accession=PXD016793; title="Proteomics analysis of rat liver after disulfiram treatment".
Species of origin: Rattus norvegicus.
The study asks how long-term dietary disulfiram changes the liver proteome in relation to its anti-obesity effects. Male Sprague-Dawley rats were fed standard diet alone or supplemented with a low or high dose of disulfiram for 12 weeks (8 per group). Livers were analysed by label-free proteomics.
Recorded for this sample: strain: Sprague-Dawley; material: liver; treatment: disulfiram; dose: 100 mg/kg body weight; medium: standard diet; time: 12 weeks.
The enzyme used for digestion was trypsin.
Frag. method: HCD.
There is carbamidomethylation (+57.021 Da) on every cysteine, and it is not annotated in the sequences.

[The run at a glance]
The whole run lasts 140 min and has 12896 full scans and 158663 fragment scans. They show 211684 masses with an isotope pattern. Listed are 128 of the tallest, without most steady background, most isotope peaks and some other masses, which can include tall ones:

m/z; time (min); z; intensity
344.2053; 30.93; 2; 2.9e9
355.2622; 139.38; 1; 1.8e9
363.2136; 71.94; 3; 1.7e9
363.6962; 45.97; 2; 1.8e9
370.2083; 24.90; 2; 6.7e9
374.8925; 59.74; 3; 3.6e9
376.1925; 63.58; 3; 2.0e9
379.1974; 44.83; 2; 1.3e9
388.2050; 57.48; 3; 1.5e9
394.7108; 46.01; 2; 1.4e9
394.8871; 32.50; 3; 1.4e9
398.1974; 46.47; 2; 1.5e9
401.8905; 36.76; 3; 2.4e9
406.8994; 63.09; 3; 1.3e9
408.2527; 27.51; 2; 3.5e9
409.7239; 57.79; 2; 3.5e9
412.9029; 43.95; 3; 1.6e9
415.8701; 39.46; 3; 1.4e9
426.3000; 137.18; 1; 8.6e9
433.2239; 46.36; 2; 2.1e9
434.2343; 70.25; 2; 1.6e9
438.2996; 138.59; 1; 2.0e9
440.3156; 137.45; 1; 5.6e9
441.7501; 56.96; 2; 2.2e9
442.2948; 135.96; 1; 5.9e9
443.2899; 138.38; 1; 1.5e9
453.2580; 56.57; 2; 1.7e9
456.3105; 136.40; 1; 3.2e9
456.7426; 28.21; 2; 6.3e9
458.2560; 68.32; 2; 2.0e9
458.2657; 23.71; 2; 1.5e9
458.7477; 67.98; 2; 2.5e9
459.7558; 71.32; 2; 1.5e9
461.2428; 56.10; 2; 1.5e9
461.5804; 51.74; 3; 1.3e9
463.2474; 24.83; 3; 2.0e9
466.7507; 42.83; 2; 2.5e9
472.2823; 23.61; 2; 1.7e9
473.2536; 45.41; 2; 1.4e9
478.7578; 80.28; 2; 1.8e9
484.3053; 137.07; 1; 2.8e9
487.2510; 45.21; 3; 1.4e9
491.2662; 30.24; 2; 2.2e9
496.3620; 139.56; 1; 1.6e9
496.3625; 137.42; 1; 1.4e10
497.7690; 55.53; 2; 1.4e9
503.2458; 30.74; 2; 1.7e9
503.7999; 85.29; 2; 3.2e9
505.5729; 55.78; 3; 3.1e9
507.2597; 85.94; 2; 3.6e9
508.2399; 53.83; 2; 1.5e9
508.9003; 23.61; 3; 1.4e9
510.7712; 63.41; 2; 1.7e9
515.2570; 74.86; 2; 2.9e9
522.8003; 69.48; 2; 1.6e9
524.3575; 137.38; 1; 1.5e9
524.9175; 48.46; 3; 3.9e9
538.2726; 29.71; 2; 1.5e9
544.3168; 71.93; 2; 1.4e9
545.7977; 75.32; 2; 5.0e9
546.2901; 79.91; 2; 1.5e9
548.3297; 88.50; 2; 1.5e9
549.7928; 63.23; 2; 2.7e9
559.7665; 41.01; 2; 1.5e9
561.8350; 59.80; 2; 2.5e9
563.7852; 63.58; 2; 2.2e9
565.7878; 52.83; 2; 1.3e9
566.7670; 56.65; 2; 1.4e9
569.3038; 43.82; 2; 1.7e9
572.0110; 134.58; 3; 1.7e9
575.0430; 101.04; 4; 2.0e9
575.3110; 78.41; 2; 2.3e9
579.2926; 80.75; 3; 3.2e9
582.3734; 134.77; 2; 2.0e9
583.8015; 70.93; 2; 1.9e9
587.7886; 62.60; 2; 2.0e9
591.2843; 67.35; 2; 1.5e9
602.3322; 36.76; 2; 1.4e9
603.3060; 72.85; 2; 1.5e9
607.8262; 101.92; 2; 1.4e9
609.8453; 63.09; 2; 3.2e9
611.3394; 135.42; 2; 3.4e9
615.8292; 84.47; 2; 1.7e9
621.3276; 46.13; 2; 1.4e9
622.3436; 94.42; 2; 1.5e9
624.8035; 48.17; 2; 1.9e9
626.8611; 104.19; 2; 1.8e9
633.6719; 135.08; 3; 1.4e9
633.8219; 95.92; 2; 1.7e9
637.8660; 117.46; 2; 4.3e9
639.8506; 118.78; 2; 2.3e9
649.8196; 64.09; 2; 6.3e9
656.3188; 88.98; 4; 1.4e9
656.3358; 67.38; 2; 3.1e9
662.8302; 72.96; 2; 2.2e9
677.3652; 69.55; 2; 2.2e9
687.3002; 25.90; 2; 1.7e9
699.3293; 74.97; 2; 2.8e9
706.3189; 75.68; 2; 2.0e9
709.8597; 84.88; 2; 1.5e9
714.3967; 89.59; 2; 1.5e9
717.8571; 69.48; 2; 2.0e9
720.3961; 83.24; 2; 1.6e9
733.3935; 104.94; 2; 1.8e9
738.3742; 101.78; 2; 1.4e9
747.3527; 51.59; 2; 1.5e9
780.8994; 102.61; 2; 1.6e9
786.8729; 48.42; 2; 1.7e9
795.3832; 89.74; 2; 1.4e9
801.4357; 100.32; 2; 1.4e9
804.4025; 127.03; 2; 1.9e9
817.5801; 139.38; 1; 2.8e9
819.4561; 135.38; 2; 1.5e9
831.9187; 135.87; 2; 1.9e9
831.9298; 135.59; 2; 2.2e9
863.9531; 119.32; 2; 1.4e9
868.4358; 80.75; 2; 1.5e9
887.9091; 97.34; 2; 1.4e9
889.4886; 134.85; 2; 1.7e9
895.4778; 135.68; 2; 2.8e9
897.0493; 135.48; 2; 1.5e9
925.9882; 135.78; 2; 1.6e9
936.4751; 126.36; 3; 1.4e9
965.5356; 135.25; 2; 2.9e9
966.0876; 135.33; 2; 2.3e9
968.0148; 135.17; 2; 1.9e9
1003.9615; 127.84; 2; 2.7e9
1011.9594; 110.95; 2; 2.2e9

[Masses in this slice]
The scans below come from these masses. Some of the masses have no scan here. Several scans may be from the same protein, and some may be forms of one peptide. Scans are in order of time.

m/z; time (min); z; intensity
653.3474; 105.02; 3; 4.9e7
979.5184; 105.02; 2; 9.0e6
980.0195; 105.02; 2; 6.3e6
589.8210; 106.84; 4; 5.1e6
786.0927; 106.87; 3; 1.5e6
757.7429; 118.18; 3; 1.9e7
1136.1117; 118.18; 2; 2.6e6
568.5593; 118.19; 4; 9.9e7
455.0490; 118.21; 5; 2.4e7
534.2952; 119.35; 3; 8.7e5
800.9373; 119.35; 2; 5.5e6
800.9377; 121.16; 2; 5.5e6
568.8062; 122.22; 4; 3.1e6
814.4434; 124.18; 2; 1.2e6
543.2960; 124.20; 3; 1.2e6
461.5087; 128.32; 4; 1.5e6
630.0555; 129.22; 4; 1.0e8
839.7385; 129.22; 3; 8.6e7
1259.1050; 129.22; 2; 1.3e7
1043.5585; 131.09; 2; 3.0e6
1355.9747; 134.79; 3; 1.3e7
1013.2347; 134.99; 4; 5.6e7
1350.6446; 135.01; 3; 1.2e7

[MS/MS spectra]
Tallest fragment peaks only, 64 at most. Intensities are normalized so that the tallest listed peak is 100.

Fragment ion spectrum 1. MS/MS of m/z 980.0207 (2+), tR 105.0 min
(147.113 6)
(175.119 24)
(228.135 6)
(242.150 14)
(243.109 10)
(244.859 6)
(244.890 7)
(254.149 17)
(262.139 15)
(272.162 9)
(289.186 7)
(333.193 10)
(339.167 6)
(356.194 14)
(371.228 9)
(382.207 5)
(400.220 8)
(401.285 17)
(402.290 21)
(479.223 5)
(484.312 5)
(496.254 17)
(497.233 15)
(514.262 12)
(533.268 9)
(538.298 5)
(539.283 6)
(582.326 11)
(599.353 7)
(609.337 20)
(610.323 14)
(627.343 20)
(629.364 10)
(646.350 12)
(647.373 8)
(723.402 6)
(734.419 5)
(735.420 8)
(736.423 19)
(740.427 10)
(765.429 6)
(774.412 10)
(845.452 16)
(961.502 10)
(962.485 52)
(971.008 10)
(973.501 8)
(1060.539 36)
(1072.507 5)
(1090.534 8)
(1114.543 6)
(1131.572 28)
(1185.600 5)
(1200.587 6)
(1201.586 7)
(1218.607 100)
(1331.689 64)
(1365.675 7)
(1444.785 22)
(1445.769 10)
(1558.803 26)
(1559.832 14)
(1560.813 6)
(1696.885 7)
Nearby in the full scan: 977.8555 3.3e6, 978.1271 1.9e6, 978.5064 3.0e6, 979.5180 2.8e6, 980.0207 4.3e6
Interpreted peaks:
| m/z | ion |
|---|---|
| 147.113 | y(1)+ |
| 262.139 | y(2)+ |
| 533.268 | y(4)+ |
| 646.350 | y(5)+ |
| 774.412 | y(6)+ |
| 845.452 | y(7)+ |
| 973.501 | y(8)+ |
| 1060.539 | y(9)+ |
| 1131.572 | y(10)+ |
| 1218.607 | y(11)+ |
| 1331.689 | y(12)+ |
| 1444.785 | y(13)+ |
| 1558.803 | y(14)+ |
| 272.162 | b(3)+ |
| 400.220 | b(4)+ |
| 514.262 | b(5)+ |
| 627.343 | b(6)+ |
| 740.427 | b(7)+ |
| 1696.885 | b(16)+ |
| 1114.543 | y(10)-NH3+ |
| 1200.587 | y(11)-H2O+ |
| 1201.586 | y(11)-NH3+ |
| 254.149 | b(3)-H2O+ |
| 382.207 | b(4)-H2O+ |
| 496.254 | b(5)-H2O+ |
| 497.233 | b(5)-NH3+ |
| 609.337 | b(6)-H2O+ |
| 610.323 | b(6)-NH3+ |
| 723.402 | b(7)-NH3+ |
| 599.353 | a(6)+ |
| 971.008 | precursor-NH3++ |
| 228.135 | internal-NL |
| 242.150 | internal-LQ |
| 243.109 | internal-QN |
| 356.194 | internal-LQN |
Best candidate: ASLQNLLSASQAQLRDDK isolated at M+1 [99%]

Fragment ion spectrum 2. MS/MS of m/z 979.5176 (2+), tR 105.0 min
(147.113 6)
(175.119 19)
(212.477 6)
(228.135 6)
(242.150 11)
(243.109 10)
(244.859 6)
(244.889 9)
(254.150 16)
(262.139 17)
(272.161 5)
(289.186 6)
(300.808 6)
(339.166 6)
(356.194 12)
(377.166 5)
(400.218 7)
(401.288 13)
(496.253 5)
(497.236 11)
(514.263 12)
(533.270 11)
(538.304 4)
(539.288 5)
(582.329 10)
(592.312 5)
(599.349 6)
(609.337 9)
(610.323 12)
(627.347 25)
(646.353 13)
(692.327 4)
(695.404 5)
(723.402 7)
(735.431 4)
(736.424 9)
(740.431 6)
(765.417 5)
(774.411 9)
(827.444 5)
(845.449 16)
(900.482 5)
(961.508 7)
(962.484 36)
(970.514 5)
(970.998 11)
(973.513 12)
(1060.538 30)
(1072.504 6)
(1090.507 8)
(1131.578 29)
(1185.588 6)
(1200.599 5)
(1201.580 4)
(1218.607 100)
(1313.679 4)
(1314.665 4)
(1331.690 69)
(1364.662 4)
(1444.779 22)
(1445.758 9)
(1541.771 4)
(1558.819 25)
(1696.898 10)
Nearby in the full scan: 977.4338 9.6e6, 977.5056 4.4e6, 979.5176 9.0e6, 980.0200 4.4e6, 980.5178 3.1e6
Interpreted peaks:
| m/z | ion |
|---|---|
| 147.113 | y(1)+ |
| 262.139 | y(2)+ |
| 377.166 | y(3)+ |
| 533.270 | y(4)+ |
| 646.353 | y(5)+ |
| 774.411 | y(6)+ |
| 845.449 | y(7)+ |
| 973.513 | y(8)+ |
| 1060.538 | y(9)+ |
| 1131.578 | y(10)+ |
| 1218.607 | y(11)+ |
| 1331.690 | y(12)+ |
| 1444.779 | y(13)+ |
| 1558.819 | y(14)+ |
| 900.482 | y(16)++ |
| 272.161 | b(3)+ |
| 400.218 | b(4)+ |
| 514.263 | b(5)+ |
| 627.347 | b(6)+ |
| 740.431 | b(7)+ |
| 1696.898 | b(16)+ |
| 827.444 | y(7)-H2O+ |
| 1200.599 | y(11)-H2O+ |
| 1201.580 | y(11)-NH3+ |
| 1313.679 | y(12)-H2O+ |
| 1314.665 | y(12)-NH3+ |
| 254.150 | b(3)-H2O+ |
| 496.253 | b(5)-H2O+ |
| 497.236 | b(5)-NH3+ |
| 609.337 | b(6)-H2O+ |
| 610.323 | b(6)-NH3+ |
| 723.402 | b(7)-NH3+ |
| 599.349 | a(6)+ |
| 970.514 | precursor-H2O++ |
| 970.998 | precursor-NH3++ |
| 228.135 | internal-NL |
| 242.150 | internal-LQ |
| 243.109 | internal-QN |
| 356.194 | internal-LQN |
Best candidate: ASLQNLLSASQAQLRDDK [99%]

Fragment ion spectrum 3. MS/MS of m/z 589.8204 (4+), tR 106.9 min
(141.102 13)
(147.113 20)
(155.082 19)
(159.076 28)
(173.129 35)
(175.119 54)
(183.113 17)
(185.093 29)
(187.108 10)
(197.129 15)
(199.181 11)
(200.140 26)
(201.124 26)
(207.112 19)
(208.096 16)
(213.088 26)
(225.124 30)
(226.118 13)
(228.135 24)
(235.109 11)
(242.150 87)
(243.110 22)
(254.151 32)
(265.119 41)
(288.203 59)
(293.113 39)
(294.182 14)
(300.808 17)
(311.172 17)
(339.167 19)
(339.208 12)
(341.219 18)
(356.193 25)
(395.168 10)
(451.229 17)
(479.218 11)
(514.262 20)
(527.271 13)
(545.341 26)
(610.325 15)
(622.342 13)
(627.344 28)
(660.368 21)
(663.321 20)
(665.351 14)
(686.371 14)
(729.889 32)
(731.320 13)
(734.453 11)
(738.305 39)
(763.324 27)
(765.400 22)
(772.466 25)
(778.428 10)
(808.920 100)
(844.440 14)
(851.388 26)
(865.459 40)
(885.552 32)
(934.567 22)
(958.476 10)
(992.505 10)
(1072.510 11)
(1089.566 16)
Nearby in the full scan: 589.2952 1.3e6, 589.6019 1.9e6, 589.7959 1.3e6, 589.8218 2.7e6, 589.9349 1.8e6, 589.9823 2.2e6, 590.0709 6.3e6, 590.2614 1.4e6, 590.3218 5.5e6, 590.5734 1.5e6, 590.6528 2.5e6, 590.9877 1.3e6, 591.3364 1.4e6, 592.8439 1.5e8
Against scan 2, the neutral mass is about 398.23 Da heavier. The peaks in common include that scan's b(5)+ and b(6)+. Shifted by that mass: that scan's y(1)+ to 545.341 (y(4)+ here), y(2)+ to 660.368 (y(5)+ here).
Interpreted peaks:
| m/z | ion |
|---|---|
| 175.119 | y(1)+ |
| 288.203 | y(2)+ |
| 545.341 | y(4)+ |
| 660.368 | y(5)+ |
| 311.172 | y(7)+++ |
| 622.342 | y(10)++ |
| 686.371 | y(11)++ |
| 729.889 | y(12)++ |
| 765.400 | y(13)++ |
| 808.920 | y(14)++ |
| 865.459 | y(15)++ |
| 159.076 | b(2)+ |
| 514.262 | b(5)+ |
| 627.344 | b(6)+ |
| 254.151 | b(3)-H2O+ |
| 610.325 | b(6)-NH3+ |
| 341.219 | internal-NLL |
| 356.193 | internal-LQN |
Best candidate: ASLQNLLSASQAQLRDDKELR [99%]

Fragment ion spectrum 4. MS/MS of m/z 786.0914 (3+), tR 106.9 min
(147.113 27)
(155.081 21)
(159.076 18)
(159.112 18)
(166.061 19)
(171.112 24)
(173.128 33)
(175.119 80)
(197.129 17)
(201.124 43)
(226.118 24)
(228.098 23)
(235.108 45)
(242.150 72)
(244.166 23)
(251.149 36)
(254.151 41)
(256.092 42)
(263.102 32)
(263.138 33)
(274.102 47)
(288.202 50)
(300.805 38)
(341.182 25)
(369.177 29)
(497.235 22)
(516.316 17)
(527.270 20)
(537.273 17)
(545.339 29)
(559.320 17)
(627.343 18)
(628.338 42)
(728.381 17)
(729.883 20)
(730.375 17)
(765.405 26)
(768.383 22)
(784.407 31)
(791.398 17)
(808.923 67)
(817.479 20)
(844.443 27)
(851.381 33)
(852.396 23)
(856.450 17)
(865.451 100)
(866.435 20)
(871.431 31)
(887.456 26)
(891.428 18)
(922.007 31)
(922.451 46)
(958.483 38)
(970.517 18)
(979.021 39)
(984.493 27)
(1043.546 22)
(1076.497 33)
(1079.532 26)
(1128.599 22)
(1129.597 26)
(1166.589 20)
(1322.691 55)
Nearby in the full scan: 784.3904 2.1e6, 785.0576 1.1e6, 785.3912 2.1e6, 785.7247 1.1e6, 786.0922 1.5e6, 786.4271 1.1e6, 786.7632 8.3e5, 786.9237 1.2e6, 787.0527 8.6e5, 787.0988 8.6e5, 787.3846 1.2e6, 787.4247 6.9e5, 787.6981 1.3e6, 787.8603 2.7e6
Same neutral mass as scan 3, in a different charge state and at about the same time. Shared peaks include scan 3's b(6)+, y(1)+, y(2)+, y(4)+, y(12)++, y(13)++, y(14)++ and y(15)++.
Interpreted peaks:
| m/z | ion |
|---|---|
| 175.119 | y(1)+ |
| 288.202 | y(2)+ |
| 545.339 | y(4)+ |
| 729.883 | y(12)++ |
| 765.405 | y(13)++ |
| 808.923 | y(14)++ |
| 865.451 | y(15)++ |
| 922.007 | y(16)++ |
| 979.021 | y(17)++ |
| 159.076 | b(2)+ |
| 627.343 | b(6)+ |
| 970.517 | b(18)++ |
| 856.450 | y(15)-H2O++ |
| 254.151 | b(3)-H2O+ |
| 497.235 | b(5)-NH3+ |
| 244.166 | a(3)+ |
Best candidate: ASLQNLLSASQAQLRDDKELR [99%]

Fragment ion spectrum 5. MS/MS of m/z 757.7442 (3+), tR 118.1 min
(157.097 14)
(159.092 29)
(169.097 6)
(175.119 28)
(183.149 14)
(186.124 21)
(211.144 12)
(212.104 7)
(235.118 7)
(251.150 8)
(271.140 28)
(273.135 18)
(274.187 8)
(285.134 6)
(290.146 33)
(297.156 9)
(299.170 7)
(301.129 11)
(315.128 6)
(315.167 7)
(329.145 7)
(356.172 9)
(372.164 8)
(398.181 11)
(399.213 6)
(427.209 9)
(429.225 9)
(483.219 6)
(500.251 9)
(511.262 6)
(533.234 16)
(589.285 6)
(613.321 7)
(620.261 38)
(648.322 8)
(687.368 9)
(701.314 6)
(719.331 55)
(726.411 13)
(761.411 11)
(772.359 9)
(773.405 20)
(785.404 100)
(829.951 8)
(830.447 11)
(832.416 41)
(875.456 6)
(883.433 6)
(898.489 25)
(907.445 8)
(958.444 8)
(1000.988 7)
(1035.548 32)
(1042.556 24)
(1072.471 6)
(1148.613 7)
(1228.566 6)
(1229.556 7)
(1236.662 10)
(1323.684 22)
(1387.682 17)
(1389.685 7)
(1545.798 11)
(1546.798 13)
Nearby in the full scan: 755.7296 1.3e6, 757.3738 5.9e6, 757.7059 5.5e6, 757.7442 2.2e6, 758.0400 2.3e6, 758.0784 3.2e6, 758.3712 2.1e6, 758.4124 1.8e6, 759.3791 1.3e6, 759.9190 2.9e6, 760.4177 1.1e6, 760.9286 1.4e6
Interpreted peaks:
| m/z | ion |
|---|---|
| 175.119 | y(1)+ |
| 589.285 | y(5)+ |
| 785.404 | y(7)+ |
| 898.489 | y(8)+ |
| 1035.548 | y(9)+ |
| 1545.798 | y(13)+ |
| 773.405 | y(13)++ |
| 829.951 | y(14)++ |
| 186.124 | b(2)+ |
| 315.167 | b(3)+ |
| 500.251 | b(5)+ |
| 613.321 | b(6)+ |
| 726.411 | b(7)+ |
| 1236.662 | b(11)+ |
| 687.368 | b(12)++ |
| 169.097 | b(2)-NH3+ |
| 297.156 | b(3)-H2O+ |
| 483.219 | b(5)-NH3+ |
| 299.170 | internal-NAL |
| 315.128 | internal-ENA |
| 398.181 | internal-PNW |
| 511.262 | internal-LPNW |
| 648.322 | internal-PNWLH |
| 761.411 | internal-PNWLHL |
| 159.092 | imm. W |
| 830.447 | y(14)++ isotope |
| 1546.798 | y(13)+ isotope |
Best candidate: GKENALLPNWLHLPVGYHGR [99%]
Further peaks fit a co-eluting peptide: GVNWAAFHPTM(+15.99)PLIVSGADDR, 3+, precursor 757.37. Ions: b(2)+ 157.097, b(3)+ 271.140, y(2)+ 290.146, y(5)+ 533.234, y(6)+ 620.261, y(7)+ 719.331, y(8)+ 832.416, y(10)+ 1042.556, y(13)+ 1387.682

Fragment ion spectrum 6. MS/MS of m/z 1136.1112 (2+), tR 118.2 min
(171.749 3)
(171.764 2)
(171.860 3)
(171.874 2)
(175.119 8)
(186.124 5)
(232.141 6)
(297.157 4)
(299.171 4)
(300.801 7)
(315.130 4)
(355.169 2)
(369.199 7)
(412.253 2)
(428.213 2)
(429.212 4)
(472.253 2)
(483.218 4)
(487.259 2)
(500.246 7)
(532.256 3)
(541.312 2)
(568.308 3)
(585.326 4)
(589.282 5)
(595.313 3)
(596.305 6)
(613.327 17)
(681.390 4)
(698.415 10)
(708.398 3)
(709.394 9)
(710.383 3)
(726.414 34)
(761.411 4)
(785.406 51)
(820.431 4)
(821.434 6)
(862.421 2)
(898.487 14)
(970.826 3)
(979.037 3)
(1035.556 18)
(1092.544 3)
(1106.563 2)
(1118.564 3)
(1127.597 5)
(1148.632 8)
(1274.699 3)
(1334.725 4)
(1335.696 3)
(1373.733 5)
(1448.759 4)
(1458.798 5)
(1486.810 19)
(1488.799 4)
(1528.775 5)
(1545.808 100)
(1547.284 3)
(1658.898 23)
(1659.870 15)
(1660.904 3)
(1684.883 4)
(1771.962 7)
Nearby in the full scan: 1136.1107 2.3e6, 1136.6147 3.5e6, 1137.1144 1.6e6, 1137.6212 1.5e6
Same neutral mass as scan 5, at another charge and at about the same time. The peaks in common include scan 5's b(6)+, b(7)+, y(1)+, y(5)+, y(7)+, y(8)+, y(9)+ and y(13)+.
Interpreted peaks:
| m/z | ion |
|---|---|
| 175.119 | y(1)+ |
| 232.141 | y(2)+ |
| 369.199 | y(3)+ |
| 532.256 | y(4)+ |
| 589.282 | y(5)+ |
| 785.406 | y(7)+ |
| 898.487 | y(8)+ |
| 1035.556 | y(9)+ |
| 1148.632 | y(10)+ |
| 1334.725 | y(11)+ |
| 1448.759 | y(12)+ |
| 1545.808 | y(13)+ |
| 1658.898 | y(14)+ |
| 1771.962 | y(15)+ |
| 979.037 | y(17)++ |
| 186.124 | b(2)+ |
| 429.212 | b(4)+ |
| 500.246 | b(5)+ |
| 613.327 | b(6)+ |
| 726.414 | b(7)+ |
| 1373.733 | b(12)+ |
| 1486.810 | b(13)+ |
| 1528.775 | y(13)-NH3+ |
| 821.434 | y(14)-NH3++ |
| 297.157 | b(3)-H2O+ |
| 483.218 | b(5)-NH3+ |
| 595.313 | b(6)-H2O+ |
| 596.305 | b(6)-NH3+ |
| 708.398 | b(7)-H2O+ |
| 709.394 | b(7)-NH3+ |
| 1106.563 | b(10)-NH3+ |
| 472.253 | a(5)+ |
| 698.415 | a(7)+ |
| 1127.597 | precursor-NH3++ |
| 299.171 | internal-NAL |
| 315.130 | internal-ENA |
| 412.253 | internal-NALL |
| 428.213 | internal-ENAL |
| 761.411 | internal-PNWLHL |
Best candidate: GKENALLPNWLHLPVGYHGR [99%]

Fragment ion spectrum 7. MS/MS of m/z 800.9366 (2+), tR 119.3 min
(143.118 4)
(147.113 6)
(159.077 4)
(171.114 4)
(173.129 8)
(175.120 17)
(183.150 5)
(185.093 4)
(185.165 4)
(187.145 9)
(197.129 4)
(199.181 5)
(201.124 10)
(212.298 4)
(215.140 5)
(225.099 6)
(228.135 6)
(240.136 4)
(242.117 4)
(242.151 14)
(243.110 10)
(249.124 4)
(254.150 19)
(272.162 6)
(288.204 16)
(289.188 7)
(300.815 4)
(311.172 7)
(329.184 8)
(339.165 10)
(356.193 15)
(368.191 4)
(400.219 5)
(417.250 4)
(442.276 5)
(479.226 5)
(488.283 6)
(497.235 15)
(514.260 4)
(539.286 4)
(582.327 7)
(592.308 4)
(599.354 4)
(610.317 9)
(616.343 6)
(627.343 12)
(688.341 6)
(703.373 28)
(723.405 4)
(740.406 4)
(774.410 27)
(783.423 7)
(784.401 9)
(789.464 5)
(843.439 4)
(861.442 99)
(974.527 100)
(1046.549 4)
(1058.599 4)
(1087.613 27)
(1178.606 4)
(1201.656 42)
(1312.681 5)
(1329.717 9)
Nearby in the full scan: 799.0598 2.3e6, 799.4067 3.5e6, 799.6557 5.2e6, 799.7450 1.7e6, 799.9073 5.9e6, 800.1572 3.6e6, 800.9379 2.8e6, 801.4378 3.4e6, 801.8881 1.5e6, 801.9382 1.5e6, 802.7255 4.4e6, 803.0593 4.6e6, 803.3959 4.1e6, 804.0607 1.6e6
Against scan 2, this peptide measures about 357.16 Da lighter. The peaks in common include that scan's b(3)+, b(4)+, b(5)+ and b(6)+. Moved by the same mass: that scan's y(6)+ to 417.250 (y(3)+ here), y(7)+ to 488.283 (y(4)+ here), y(8)+ to 616.343 (y(5)+ here), y(9)+ to 703.373 (y(6)+ here), y(10)+ to 774.410 (y(7)+ here).
Interpreted peaks:
| m/z | ion |
|---|---|
| 175.120 | y(1)+ |
| 288.204 | y(2)+ |
| 417.250 | y(3)+ |
| 488.283 | y(4)+ |
| 616.343 | y(5)+ |
| 703.373 | y(6)+ |
| 774.410 | y(7)+ |
| 861.442 | y(8)+ |
| 974.527 | y(9)+ |
| 1087.613 | y(10)+ |
| 1201.656 | y(11)+ |
| 1329.717 | y(12)+ |
| 159.077 | b(2)+ |
| 272.162 | b(3)+ |
| 400.219 | b(4)+ |
| 514.260 | b(5)+ |
| 627.343 | b(6)+ |
| 843.439 | y(8)-H2O+ |
| 1312.681 | y(12)-NH3+ |
| 254.150 | b(3)-H2O+ |
| 497.235 | b(5)-NH3+ |
| 610.317 | b(6)-NH3+ |
| 723.405 | b(7)-NH3+ |
| 599.354 | a(6)+ |
| 173.129 | internal-SL-CO |
| 201.124 | internal-SL |
| 228.135 | internal-NL |
| 242.151 | internal-LQ |
| 243.110 | internal-QN |
| 311.172 | internal-SLQ-H2O |
| 329.184 | internal-SLQ |
| 356.193 | internal-LQN |
Best candidate: ASLQNLLSASQAQ(+0.98)LR [98%]

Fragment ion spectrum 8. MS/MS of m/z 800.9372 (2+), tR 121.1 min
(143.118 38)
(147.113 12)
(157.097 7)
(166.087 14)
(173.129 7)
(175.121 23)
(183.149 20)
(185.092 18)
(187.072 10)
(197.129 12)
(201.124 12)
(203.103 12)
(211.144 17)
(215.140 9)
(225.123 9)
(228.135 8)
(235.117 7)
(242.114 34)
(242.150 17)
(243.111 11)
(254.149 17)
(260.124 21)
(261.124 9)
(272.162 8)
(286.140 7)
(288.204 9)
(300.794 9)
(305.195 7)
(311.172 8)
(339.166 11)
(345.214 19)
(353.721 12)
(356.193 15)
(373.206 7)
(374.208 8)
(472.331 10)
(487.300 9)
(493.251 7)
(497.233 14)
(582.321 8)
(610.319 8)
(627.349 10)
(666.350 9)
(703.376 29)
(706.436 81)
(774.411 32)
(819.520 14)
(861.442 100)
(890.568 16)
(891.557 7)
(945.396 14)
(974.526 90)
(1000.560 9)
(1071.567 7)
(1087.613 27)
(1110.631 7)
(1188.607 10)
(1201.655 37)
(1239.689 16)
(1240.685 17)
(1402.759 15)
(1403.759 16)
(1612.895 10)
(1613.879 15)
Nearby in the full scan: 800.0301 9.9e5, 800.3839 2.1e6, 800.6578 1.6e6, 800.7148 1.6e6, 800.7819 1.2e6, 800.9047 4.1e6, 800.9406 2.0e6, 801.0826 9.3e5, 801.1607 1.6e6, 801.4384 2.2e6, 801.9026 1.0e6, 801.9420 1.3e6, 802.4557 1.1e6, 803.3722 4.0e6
Same precursor as scan 7, but 2 min later. A modification may sit on another residue here, which would move the fragments between the two sites. The peaks in common include scan 7's y(1)+, y(2)+, y(6)+, y(7)+, y(8)+, y(9)+, y(10)+ and y(11)+.
Interpreted peaks:
| m/z | ion |
|---|---|
| 175.121 | y(1)+ |
| 288.204 | y(2)+ |
| 487.300 | y(4)+ |
| 703.376 | y(6)+ |
| 774.411 | y(7)+ |
| 861.442 | y(8)+ |
| 974.526 | y(9)+ |
| 1087.613 | y(10)+ |
| 1201.655 | y(11)+ |
| 272.162 | b(3)+ |
| 627.349 | b(6)+ |
| 254.149 | b(3)-H2O+ |
| 497.233 | b(5)-NH3+ |
| 610.319 | b(6)-NH3+ |
| 356.193 | internal-LQN |
Best candidate: ASLQNLLSASQ(+0.98)AQLR [90%]

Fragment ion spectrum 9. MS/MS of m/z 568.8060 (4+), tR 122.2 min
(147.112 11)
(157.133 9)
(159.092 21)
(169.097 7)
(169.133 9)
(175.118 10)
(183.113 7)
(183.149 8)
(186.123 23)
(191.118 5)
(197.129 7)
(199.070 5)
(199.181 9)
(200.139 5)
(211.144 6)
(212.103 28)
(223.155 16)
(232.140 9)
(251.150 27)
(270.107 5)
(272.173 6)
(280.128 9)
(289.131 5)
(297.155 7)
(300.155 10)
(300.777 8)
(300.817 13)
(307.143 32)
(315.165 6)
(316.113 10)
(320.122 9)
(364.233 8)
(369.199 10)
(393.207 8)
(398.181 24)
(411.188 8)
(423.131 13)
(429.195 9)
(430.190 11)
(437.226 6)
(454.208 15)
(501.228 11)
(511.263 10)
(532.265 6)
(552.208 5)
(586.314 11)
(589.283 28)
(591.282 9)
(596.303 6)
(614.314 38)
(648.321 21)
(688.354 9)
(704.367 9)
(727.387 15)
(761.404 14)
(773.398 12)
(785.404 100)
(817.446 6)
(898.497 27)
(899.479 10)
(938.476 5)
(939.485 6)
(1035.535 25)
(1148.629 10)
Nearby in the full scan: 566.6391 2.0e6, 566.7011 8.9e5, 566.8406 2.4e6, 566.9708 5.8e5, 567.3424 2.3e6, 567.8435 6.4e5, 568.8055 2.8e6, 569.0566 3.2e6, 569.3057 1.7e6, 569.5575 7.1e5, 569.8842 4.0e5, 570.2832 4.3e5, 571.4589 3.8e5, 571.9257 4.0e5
Compared with scan 5, this peptide measures about 0.98 Da heavier. Recurring here: that scan's b(2)+, b(3)+, y(1)+, y(5)+, y(7)+, y(8)+, y(9)+ and y(13)++. Moved by the same mass: scan 5's b(5)+ to 501.228, b(6)+ to 614.314, b(7)+ to 727.387.
Interpreted peaks:
| m/z | ion |
|---|---|
| 175.118 | y(1)+ |
| 232.140 | y(2)+ |
| 369.199 | y(3)+ |
| 532.265 | y(4)+ |
| 589.283 | y(5)+ |
| 688.354 | y(6)+ |
| 785.404 | y(7)+ |
| 393.207 | y(7)++ |
| 898.497 | y(8)+ |
| 1035.535 | y(9)+ |
| 1148.629 | y(10)+ |
| 773.398 | y(13)++ |
| 186.123 | b(2)+ |
| 315.165 | b(3)+ |
| 430.190 | b(4)+ |
| 501.228 | b(5)+ |
| 614.314 | b(6)+ |
| 727.387 | b(7)+ |
| 938.476 | b(9)+ |
| 169.097 | b(2)-NH3+ |
| 297.155 | b(3)-H2O+ |
| 596.303 | b(6)-H2O+ |
| 586.314 | a(6)+ |
| 169.133 | internal-PV-CO |
| 183.149 | internal-LP-CO |
| 197.129 | internal-PV |
| 211.144 | internal-LP |
| 212.103 | internal-PN |
| 223.155 | internal-LH-CO |
| 251.150 | internal-LH |
| 300.155 | internal-N(+0.98)AL |
| 316.113 | internal-EN(+0.98)A |
| 364.233 | internal-LHL |
| 398.181 | internal-PNW |
| 429.195 | internal-EN(+0.98)AL |
| 437.226 | internal-WLH |
| 511.263 | internal-LPNW |
| 648.321 | internal-PNWLH |
| 761.404 | internal-PNWLHL |
| 159.092 | imm. W |
| 939.485 | b(9)+ isotope |
Best candidate: GKEN(+0.98)ALLPNWLHLPVGYHGR [98%]

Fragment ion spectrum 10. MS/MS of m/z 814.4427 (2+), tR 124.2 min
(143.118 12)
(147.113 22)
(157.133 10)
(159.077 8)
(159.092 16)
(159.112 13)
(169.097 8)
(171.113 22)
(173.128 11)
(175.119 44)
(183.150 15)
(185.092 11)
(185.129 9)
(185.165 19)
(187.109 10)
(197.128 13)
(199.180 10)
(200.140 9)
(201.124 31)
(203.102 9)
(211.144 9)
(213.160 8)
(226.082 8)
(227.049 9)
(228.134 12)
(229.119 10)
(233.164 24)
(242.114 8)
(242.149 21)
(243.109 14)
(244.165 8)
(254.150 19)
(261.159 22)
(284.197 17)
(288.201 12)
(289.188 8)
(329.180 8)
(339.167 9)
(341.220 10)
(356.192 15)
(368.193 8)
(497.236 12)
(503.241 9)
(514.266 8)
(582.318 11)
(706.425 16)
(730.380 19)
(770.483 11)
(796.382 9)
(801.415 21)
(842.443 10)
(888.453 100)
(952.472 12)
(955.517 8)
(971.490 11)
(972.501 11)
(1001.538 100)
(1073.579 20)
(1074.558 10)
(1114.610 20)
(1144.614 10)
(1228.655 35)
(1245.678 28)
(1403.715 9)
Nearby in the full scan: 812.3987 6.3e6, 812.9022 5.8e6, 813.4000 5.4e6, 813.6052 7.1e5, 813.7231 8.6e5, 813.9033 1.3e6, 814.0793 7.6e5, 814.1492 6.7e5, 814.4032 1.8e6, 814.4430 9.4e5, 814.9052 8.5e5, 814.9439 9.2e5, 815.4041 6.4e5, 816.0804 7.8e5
Against scan 8, this peptide measures about 27.01 Da heavier. Recurring here: scan 8's y(1)+ and y(2)+. Moved by the same mass: that scan's y(6)+ to 730.380, y(7)+ to 801.415, y(8)+ to 888.453, y(9)+ to 1001.538, y(10)+ to 1114.610.
Interpreted peaks:
| m/z | ion |
|---|---|
| 175.119 | y(1)+ |
| 288.201 | y(2)+ |
| 730.380 | y(6)+ |
| 801.415 | y(7)+ |
| 888.453 | y(8)+ |
| 1001.538 | y(9)+ |
| 1114.610 | y(10)+ |
| 1228.655 | y(11)+ |
| 159.077 | b(2)+ |
| 514.266 | b(5)+ |
| 254.150 | b(3)-H2O+ |
| 497.236 | b(5)-NH3+ |
| 244.165 | a(3)+ |
| 329.180 | internal-SLQ |
| 341.220 | internal-NLL |
| 356.192 | internal-LQN |
Best candidate: ASLQNLLSAS(+27.99)QAQLR [85%]; else something unlisted [15%]

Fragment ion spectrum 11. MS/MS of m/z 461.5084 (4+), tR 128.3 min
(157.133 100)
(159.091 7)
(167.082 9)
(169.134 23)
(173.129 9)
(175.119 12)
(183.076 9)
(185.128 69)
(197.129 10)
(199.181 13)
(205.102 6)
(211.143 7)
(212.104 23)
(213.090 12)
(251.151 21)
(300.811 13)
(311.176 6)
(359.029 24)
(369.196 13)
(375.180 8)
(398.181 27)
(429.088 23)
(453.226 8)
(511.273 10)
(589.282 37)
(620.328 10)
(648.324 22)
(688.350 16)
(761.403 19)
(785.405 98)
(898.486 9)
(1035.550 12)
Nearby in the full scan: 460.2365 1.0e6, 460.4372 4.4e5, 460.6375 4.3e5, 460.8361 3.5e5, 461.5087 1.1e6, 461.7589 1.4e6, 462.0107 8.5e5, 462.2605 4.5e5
Relative to scan 6, the neutral mass is about 428.20 Da lighter. Recurring here: scan 6's y(1)+, y(3)+, y(5)+, y(7)+, y(8)+ and y(9)+. Moved by the same mass: scan 6's b(6)+ to 185.128 (b(2)+ here).
Interpreted peaks:
| m/z | ion |
|---|---|
| 175.119 | y(1)+ |
| 369.196 | y(3)+ |
| 589.282 | y(5)+ |
| 688.350 | y(6)+ |
| 785.405 | y(7)+ |
| 898.486 | y(8)+ |
| 1035.550 | y(9)+ |
| 185.128 | b(2)+ |
| 157.133 | a(2)+ |
| 169.134 | internal-PV-CO |
| 197.129 | internal-PV |
| 211.143 | internal-LP |
| 212.104 | internal-PN |
| 251.151 | internal-LH |
| 398.181 | internal-PNW |
| 648.324 | internal-PNWLH |
| 761.403 | internal-PNWLHL |
| 159.091 | imm. W |
Best candidate: ALLPNWLHLPVGYHGR [99%]

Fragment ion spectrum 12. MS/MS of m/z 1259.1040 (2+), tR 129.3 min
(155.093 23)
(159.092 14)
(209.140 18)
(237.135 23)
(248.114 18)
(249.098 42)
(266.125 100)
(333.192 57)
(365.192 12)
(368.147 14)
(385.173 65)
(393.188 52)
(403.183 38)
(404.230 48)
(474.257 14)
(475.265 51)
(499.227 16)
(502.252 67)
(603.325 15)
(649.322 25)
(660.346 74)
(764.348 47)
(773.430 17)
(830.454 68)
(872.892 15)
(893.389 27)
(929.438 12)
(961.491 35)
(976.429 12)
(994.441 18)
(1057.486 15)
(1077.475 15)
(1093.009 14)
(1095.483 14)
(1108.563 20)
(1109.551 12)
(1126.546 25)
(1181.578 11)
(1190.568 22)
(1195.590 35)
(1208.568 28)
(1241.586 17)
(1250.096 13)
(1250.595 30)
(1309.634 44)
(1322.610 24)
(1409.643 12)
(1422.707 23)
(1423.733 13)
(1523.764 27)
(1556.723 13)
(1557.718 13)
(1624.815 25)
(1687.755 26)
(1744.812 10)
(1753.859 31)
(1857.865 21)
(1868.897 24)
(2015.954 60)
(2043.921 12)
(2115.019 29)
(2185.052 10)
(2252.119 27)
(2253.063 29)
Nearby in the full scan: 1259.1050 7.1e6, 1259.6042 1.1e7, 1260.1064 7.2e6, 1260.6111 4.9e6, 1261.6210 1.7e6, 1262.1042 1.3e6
Interpreted peaks:
| m/z | ion |
|---|---|
| 333.192 | y(2)+ |
| 404.230 | y(3)+ |
| 475.265 | y(4)+ |
| 603.325 | y(5)+ |
| 660.346 | y(6)+ |
| 773.430 | y(7)+ |
| 830.454 | y(8)+ |
| 961.491 | y(9)+ |
| 1108.563 | y(10)+ |
| 1195.590 | y(11)+ |
| 1309.634 | y(12)+ |
| 1422.707 | y(13)+ |
| 1523.764 | y(14)+ |
| 1624.815 | y(15)+ |
| 1753.859 | y(16)+ |
| 1868.897 | y(17)+ |
| 2015.954 | y(18)+ |
| 2115.019 | y(19)+ |
| 1126.546 | y(20)++ |
| 1190.568 | y(21)++ |
| 266.125 | b(2)+ |
| 403.183 | b(3)+ |
| 502.252 | b(4)+ |
| 649.322 | b(5)+ |
| 764.348 | b(6)+ |
| 893.389 | b(7)+ |
| 994.441 | b(8)+ |
| 1095.483 | b(9)+ |
| 1208.568 | b(10)+ |
| 1322.610 | b(11)+ |
| 1409.643 | b(12)+ |
| 1556.723 | b(13)+ |
| 1687.755 | b(14)+ |
| 872.892 | b(15)++ |
| 1857.865 | b(16)+ |
| 929.438 | b(16)++ |
| 1057.486 | b(19)++ |
| 1093.009 | b(20)++ |
| 1181.578 | y(21)-H2O++ |
| 248.114 | b(2)-H2O+ |
| 249.098 | b(2)-NH3+ |
| 385.173 | b(3)-H2O+ |
| 976.429 | b(8)-H2O+ |
| 1077.475 | b(9)-H2O+ |
| 474.257 | a(4)+ |
| 1250.096 | precursor-H2O++ |
| 1250.595 | precursor-NH3++ |
| 209.140 | internal-HV-CO |
| 237.135 | internal-HV |
| 365.192 | internal-QHV |
| 499.227 | internal-HVFD |
| 159.092 | imm. W |
| 1557.718 | b(13)+ isotope |
Best candidate: HQHVFDETTLNSFMGLGQAAWK [99%]

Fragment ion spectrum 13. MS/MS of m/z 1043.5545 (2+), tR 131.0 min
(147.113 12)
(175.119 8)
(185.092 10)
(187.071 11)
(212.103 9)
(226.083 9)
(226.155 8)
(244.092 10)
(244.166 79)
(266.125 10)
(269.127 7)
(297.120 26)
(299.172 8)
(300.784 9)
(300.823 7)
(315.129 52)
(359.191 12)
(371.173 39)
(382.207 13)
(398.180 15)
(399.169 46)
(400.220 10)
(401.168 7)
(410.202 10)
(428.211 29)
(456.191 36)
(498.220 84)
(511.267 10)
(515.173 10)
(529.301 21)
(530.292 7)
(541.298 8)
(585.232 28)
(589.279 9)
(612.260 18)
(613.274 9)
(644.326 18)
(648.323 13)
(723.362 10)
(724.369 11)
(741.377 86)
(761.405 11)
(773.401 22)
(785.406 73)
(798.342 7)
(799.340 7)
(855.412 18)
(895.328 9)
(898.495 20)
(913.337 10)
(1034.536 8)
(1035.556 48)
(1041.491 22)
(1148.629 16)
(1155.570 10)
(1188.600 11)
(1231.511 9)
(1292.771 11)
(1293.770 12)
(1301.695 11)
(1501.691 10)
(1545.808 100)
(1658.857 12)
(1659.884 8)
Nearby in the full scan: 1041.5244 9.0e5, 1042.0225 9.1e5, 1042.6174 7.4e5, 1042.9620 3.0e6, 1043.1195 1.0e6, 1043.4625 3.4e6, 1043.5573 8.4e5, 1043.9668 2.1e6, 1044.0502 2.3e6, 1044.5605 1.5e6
Against scan 6, the neutral mass is about 185.11 Da lighter. Shared peaks include that scan's y(1)+, y(5)+, y(7)+, y(8)+, y(9)+, y(10)+ and y(13)+. Moved by the same mass: scan 6's b(4)+ to 244.092 (b(2)+ here), b(5)+ to 315.129 (b(3)+ here), b(6)+ to 428.211 (b(4)+ here), b(7)+ to 541.298 (b(5)+ here), b(12)+ to 1188.600 (b(10)+ here).
Interpreted peaks:
| m/z | ion |
|---|---|
| 175.119 | y(1)+ |
| 589.279 | y(5)+ |
| 785.406 | y(7)+ |
| 898.495 | y(8)+ |
| 1035.556 | y(9)+ |
| 1148.629 | y(10)+ |
| 1545.808 | y(13)+ |
| 773.401 | y(13)++ |
| 244.092 | b(2)+ |
| 315.129 | b(3)+ |
| 428.211 | b(4)+ |
| 541.298 | b(5)+ |
| 1188.600 | b(10)+ |
| 1301.695 | b(11)+ |
| 226.083 | b(2)-H2O+ |
| 297.120 | b(3)-H2O+ |
| 410.202 | b(4)-H2O+ |
| 400.220 | a(4)+ |
| 1034.536 | precursor-H2O++ |
| 299.172 | internal-NAL |
| 398.180 | internal-PNW |
| 511.267 | internal-LPNW |
| 648.323 | internal-PNWLH |
| 761.405 | internal-PNWLHL |
Best candidate: ENALLPNWLHLPVGYHGR [99%]

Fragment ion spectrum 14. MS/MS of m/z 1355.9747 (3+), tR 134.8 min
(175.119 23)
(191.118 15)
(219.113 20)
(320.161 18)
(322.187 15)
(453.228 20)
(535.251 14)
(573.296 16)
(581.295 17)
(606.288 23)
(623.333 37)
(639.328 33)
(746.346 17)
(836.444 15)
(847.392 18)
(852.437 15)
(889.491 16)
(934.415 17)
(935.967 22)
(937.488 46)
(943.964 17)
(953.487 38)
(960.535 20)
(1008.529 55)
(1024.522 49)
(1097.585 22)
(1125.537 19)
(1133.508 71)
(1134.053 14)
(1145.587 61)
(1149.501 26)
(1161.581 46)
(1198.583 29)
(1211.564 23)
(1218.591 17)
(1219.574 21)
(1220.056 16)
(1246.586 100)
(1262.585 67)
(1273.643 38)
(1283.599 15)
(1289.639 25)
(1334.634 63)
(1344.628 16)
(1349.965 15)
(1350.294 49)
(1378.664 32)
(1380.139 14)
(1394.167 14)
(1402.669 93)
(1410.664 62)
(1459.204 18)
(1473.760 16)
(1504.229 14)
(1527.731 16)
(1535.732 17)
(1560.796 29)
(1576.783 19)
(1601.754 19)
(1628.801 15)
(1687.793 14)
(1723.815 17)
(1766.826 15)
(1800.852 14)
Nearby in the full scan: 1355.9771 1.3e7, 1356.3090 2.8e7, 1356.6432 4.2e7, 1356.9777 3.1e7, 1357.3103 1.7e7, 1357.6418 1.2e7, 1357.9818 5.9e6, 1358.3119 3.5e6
Interpreted peaks:
| m/z | ion |
|---|---|
| 175.119 | y(1)+ |
| 322.187 | y(2)+ |
| 453.228 | y(3)+ |
| 623.333 | y(5)+ |
| 836.444 | y(7)+ |
| 937.488 | y(8)+ |
| 1008.529 | y(9)+ |
| 1145.587 | y(10)+ |
| 573.296 | y(10)++ |
| 1273.643 | y(11)+ |
| 1473.760 | y(13)+ |
| 1560.796 | y(14)+ |
| 935.967 | y(16)++ |
| 1125.537 | y(19)++ |
| 1211.564 | y(21)++ |
| 1402.669 | y(25)++ |
| 1459.204 | y(26)++ |
| 1527.731 | y(27)++ |
| 219.113 | b(2)+ |
| 320.161 | b(3)+ |
| 535.251 | b(5)+ |
| 606.288 | b(6)+ |
| 1149.501 | b(11)+ |
| 1262.585 | b(12)+ |
| 1394.167 | y(25)-NH3++ |
| 746.346 | b(8)-H2O+ |
| 847.392 | b(9)-H2O+ |
| 1198.583 | b(12)-CH4SO+ |
| 191.118 | a(2)+ |
| 1334.634 | precursor-CH4SO+++ |
| 1349.965 | precursor-H2O+++ |
| 1350.294 | precursor-NH3+++ |
Best candidate: AFTSQASATM(+15.99)HLPATIGDYTDFYSSLQHATNVGIMFR [99%]

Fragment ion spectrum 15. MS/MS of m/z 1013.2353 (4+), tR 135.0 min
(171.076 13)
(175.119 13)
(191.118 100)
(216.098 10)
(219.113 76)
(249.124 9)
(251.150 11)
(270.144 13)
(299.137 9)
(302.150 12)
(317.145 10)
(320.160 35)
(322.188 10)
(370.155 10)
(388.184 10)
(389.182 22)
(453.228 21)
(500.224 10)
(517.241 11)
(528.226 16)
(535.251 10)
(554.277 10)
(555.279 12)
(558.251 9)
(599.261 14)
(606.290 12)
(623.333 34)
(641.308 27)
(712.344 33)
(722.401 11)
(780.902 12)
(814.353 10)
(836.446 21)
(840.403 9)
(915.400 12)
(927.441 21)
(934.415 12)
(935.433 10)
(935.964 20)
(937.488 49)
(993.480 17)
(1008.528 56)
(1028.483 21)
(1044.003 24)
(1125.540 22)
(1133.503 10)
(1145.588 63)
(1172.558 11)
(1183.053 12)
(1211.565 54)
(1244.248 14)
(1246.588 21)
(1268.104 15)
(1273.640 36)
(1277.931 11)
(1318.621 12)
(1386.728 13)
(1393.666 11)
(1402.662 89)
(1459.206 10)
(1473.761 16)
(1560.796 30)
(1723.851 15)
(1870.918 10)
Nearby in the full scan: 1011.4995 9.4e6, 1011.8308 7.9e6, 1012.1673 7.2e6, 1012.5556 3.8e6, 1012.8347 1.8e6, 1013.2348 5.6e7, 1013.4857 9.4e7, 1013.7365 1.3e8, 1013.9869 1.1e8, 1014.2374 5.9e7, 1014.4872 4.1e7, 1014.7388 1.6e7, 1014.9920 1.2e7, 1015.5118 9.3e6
Against scan 14, this peptide measures about 15.99 Da lighter. The peaks in common include scan 14's y(11)+, y(13)+, y(14)+, y(16)++, y(19)++, y(21)++, y(25)++ and y(26)++. Moved by the same mass: scan 14's b(11)+ to 1133.503, b(12)+ to 1246.588.
Interpreted peaks:
| m/z | ion |
|---|---|
| 175.119 | y(1)+ |
| 322.188 | y(2)+ |
| 453.228 | y(3)+ |
| 623.333 | y(5)+ |
| 722.401 | y(6)+ |
| 836.446 | y(7)+ |
| 937.488 | y(8)+ |
| 1008.528 | y(9)+ |
| 1145.588 | y(10)+ |
| 1273.640 | y(11)+ |
| 1386.728 | y(12)+ |
| 1473.761 | y(13)+ |
| 1560.796 | y(14)+ |
| 780.902 | y(14)++ |
| 1723.851 | y(15)+ |
| 1870.918 | y(16)+ |
| 935.964 | y(16)++ |
| 993.480 | y(17)++ |
| 1044.003 | y(18)++ |
| 1125.540 | y(19)++ |
| 1183.053 | y(20)++ |
| 1211.565 | y(21)++ |
| 1268.104 | y(22)++ |
| 1318.621 | y(23)++ |
| 1402.662 | y(25)++ |
| 935.433 | y(25)+++ |
| 1459.206 | y(26)++ |
| 1172.558 | y(32)+++ |
| 1244.248 | y(34)+++ |
| 1277.931 | y(35)+++ |
| 219.113 | b(2)+ |
| 320.160 | b(3)+ |
| 535.251 | b(5)+ |
| 606.290 | b(6)+ |
| 1133.503 | b(11)+ |
| 1246.588 | b(12)+ |
| 927.441 | y(16)-NH3++ |
| 1393.666 | y(25)-H2O++ |
| 302.150 | b(3)-H2O+ |
| 389.182 | b(4)-H2O+ |
| 517.241 | b(5)-H2O+ |
| 558.251 | b(11)-H2O++ |
| 191.118 | a(2)+ |
| 216.098 | internal-SQ |
| 249.124 | internal-FT |
| 251.150 | internal-HL |
| 270.144 | internal-PAT |
| 299.137 | internal-TSQ-H2O |
| 317.145 | internal-TSQ |
| 370.155 | internal-TMH |
| 388.184 | internal-TSQA |
| 555.279 | internal-PATIGD |
Best candidate: AFTSQASATMHLPATIGDYTDFYSSLQHATNVGIMFR [99%]

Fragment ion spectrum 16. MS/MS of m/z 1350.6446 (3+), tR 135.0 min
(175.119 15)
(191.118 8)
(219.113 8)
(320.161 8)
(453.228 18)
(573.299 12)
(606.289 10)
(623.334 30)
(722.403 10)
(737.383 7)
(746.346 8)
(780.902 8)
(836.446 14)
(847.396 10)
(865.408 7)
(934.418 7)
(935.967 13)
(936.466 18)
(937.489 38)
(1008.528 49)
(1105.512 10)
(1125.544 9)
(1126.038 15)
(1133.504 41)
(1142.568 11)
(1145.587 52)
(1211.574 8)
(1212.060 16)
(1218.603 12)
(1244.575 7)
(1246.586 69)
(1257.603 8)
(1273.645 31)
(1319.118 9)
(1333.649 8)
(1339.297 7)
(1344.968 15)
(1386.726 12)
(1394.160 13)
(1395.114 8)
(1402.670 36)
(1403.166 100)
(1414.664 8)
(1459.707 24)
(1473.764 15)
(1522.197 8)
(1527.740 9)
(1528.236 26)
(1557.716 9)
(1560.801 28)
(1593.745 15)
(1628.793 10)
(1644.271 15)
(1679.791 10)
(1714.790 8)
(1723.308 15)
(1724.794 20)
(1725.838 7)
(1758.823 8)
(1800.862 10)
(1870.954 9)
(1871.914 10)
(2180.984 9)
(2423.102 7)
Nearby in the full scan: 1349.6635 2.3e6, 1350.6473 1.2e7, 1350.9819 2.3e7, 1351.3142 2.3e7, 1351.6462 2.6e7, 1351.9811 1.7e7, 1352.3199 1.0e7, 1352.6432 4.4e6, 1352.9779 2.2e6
Same neutral mass as scan 15, at another charge and at about the same time. Shared peaks include scan 15's y(12)+, y(13)+, y(14)+, y(14)++, y(16)++, y(19)++, y(21)++ and y(25)++.
Interpreted peaks:
| m/z | ion |
|---|---|
| 175.119 | y(1)+ |
| 453.228 | y(3)+ |
| 623.334 | y(5)+ |
| 722.403 | y(6)+ |
| 836.446 | y(7)+ |
| 937.489 | y(8)+ |
| 1008.528 | y(9)+ |
| 1145.587 | y(10)+ |
| 573.299 | y(10)++ |
| 1273.645 | y(11)+ |
| 1386.726 | y(12)+ |
| 1473.764 | y(13)+ |
| 737.383 | y(13)++ |
| 1560.801 | y(14)+ |
| 780.902 | y(14)++ |
| 935.967 | y(16)++ |
| 1125.544 | y(19)++ |
| 1211.574 | y(21)++ |
| 1402.670 | y(25)++ |
| 1527.740 | y(27)++ |
| 219.113 | b(2)+ |
| 320.161 | b(3)+ |
| 606.289 | b(6)+ |
| 865.408 | b(9)+ |
| 1133.504 | b(11)+ |
| 1246.586 | b(12)+ |
| 1414.664 | b(14)+ |
| 1628.793 | b(16)+ |
| 1800.862 | b(18)+ |
| 1394.160 | y(25)-NH3++ |
| 746.346 | b(8)-H2O+ |
| 847.396 | b(9)-H2O+ |
| 191.118 | a(2)+ |
| 1105.512 | a(11)+ |
| 1344.968 | precursor-NH3+++ |
| 936.466 | y(16)++ isotope |
| 1126.038 | y(19)++ isotope |
| 1403.166 | y(25)++ isotope |
| 1528.236 | y(27)++ isotope |
Best candidate: AFTSQASATMHLPATIGDYTDFYSSLQHATNVGIMFR [99%]

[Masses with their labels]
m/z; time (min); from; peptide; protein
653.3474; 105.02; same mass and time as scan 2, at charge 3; ASLQNLLSASQAQLRDDK; Fah
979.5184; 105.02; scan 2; ASLQNLLSASQAQLRDDK; Fah
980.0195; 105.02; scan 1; ASLQNLLSASQAQLRDDK isolated at M+1; Fah
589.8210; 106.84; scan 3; ASLQNLLSASQAQLRDDKELR; Fah
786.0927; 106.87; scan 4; ASLQNLLSASQAQLRDDKELR; Fah
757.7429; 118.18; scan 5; GKENALLPNWLHLPVGYHGR; Fah
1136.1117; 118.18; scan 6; GKENALLPNWLHLPVGYHGR; Fah
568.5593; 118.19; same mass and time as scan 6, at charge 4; GKENALLPNWLHLPVGYHGR; Fah
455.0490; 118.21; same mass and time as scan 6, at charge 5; GKENALLPNWLHLPVGYHGR; Fah
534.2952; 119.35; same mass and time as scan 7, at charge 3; ASLQNLLSASQAQ(+0.98)LR; Fah
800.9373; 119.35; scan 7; ASLQNLLSASQAQ(+0.98)LR; Fah
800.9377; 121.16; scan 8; ASLQNLLSASQ(+0.98)AQLR; Fah
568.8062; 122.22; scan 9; GKEN(+0.98)ALLPNWLHLPVGYHGR; Fah
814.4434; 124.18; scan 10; ASLQNLLSAS(+27.99)QAQLR; Fah
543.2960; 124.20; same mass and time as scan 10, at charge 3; ASLQNLLSAS(+27.99)QAQLR; Fah
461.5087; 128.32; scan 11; ALLPNWLHLPVGYHGR; Fah
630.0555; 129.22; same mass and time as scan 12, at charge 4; HQHVFDETTLNSFMGLGQAAWK; Fah
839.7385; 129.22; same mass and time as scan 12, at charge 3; HQHVFDETTLNSFMGLGQAAWK; Fah
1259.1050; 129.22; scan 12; HQHVFDETTLNSFMGLGQAAWK; Fah
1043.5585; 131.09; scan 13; ENALLPNWLHLPVGYHGR; Fah
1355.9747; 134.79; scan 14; AFTSQASATM(+15.99)HLPATIGDYTDFYSSLQHATNVGIMFR; Fah
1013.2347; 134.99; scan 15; AFTSQASATMHLPATIGDYTDFYSSLQHATNVGIMFR; Fah
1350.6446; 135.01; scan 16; AFTSQASATMHLPATIGDYTDFYSSLQHATNVGIMFR; Fah

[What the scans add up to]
- Scans 1, 2, 3, 4, 5, 6, 7, 8, 9, 10, 11, 12, 13, 14, 15 and 16: 8 peptides of Fumarylacetoacetase (Fah, P25093). These scans cover residues 58-79, 83-103 and 106-162 of its 419 residues.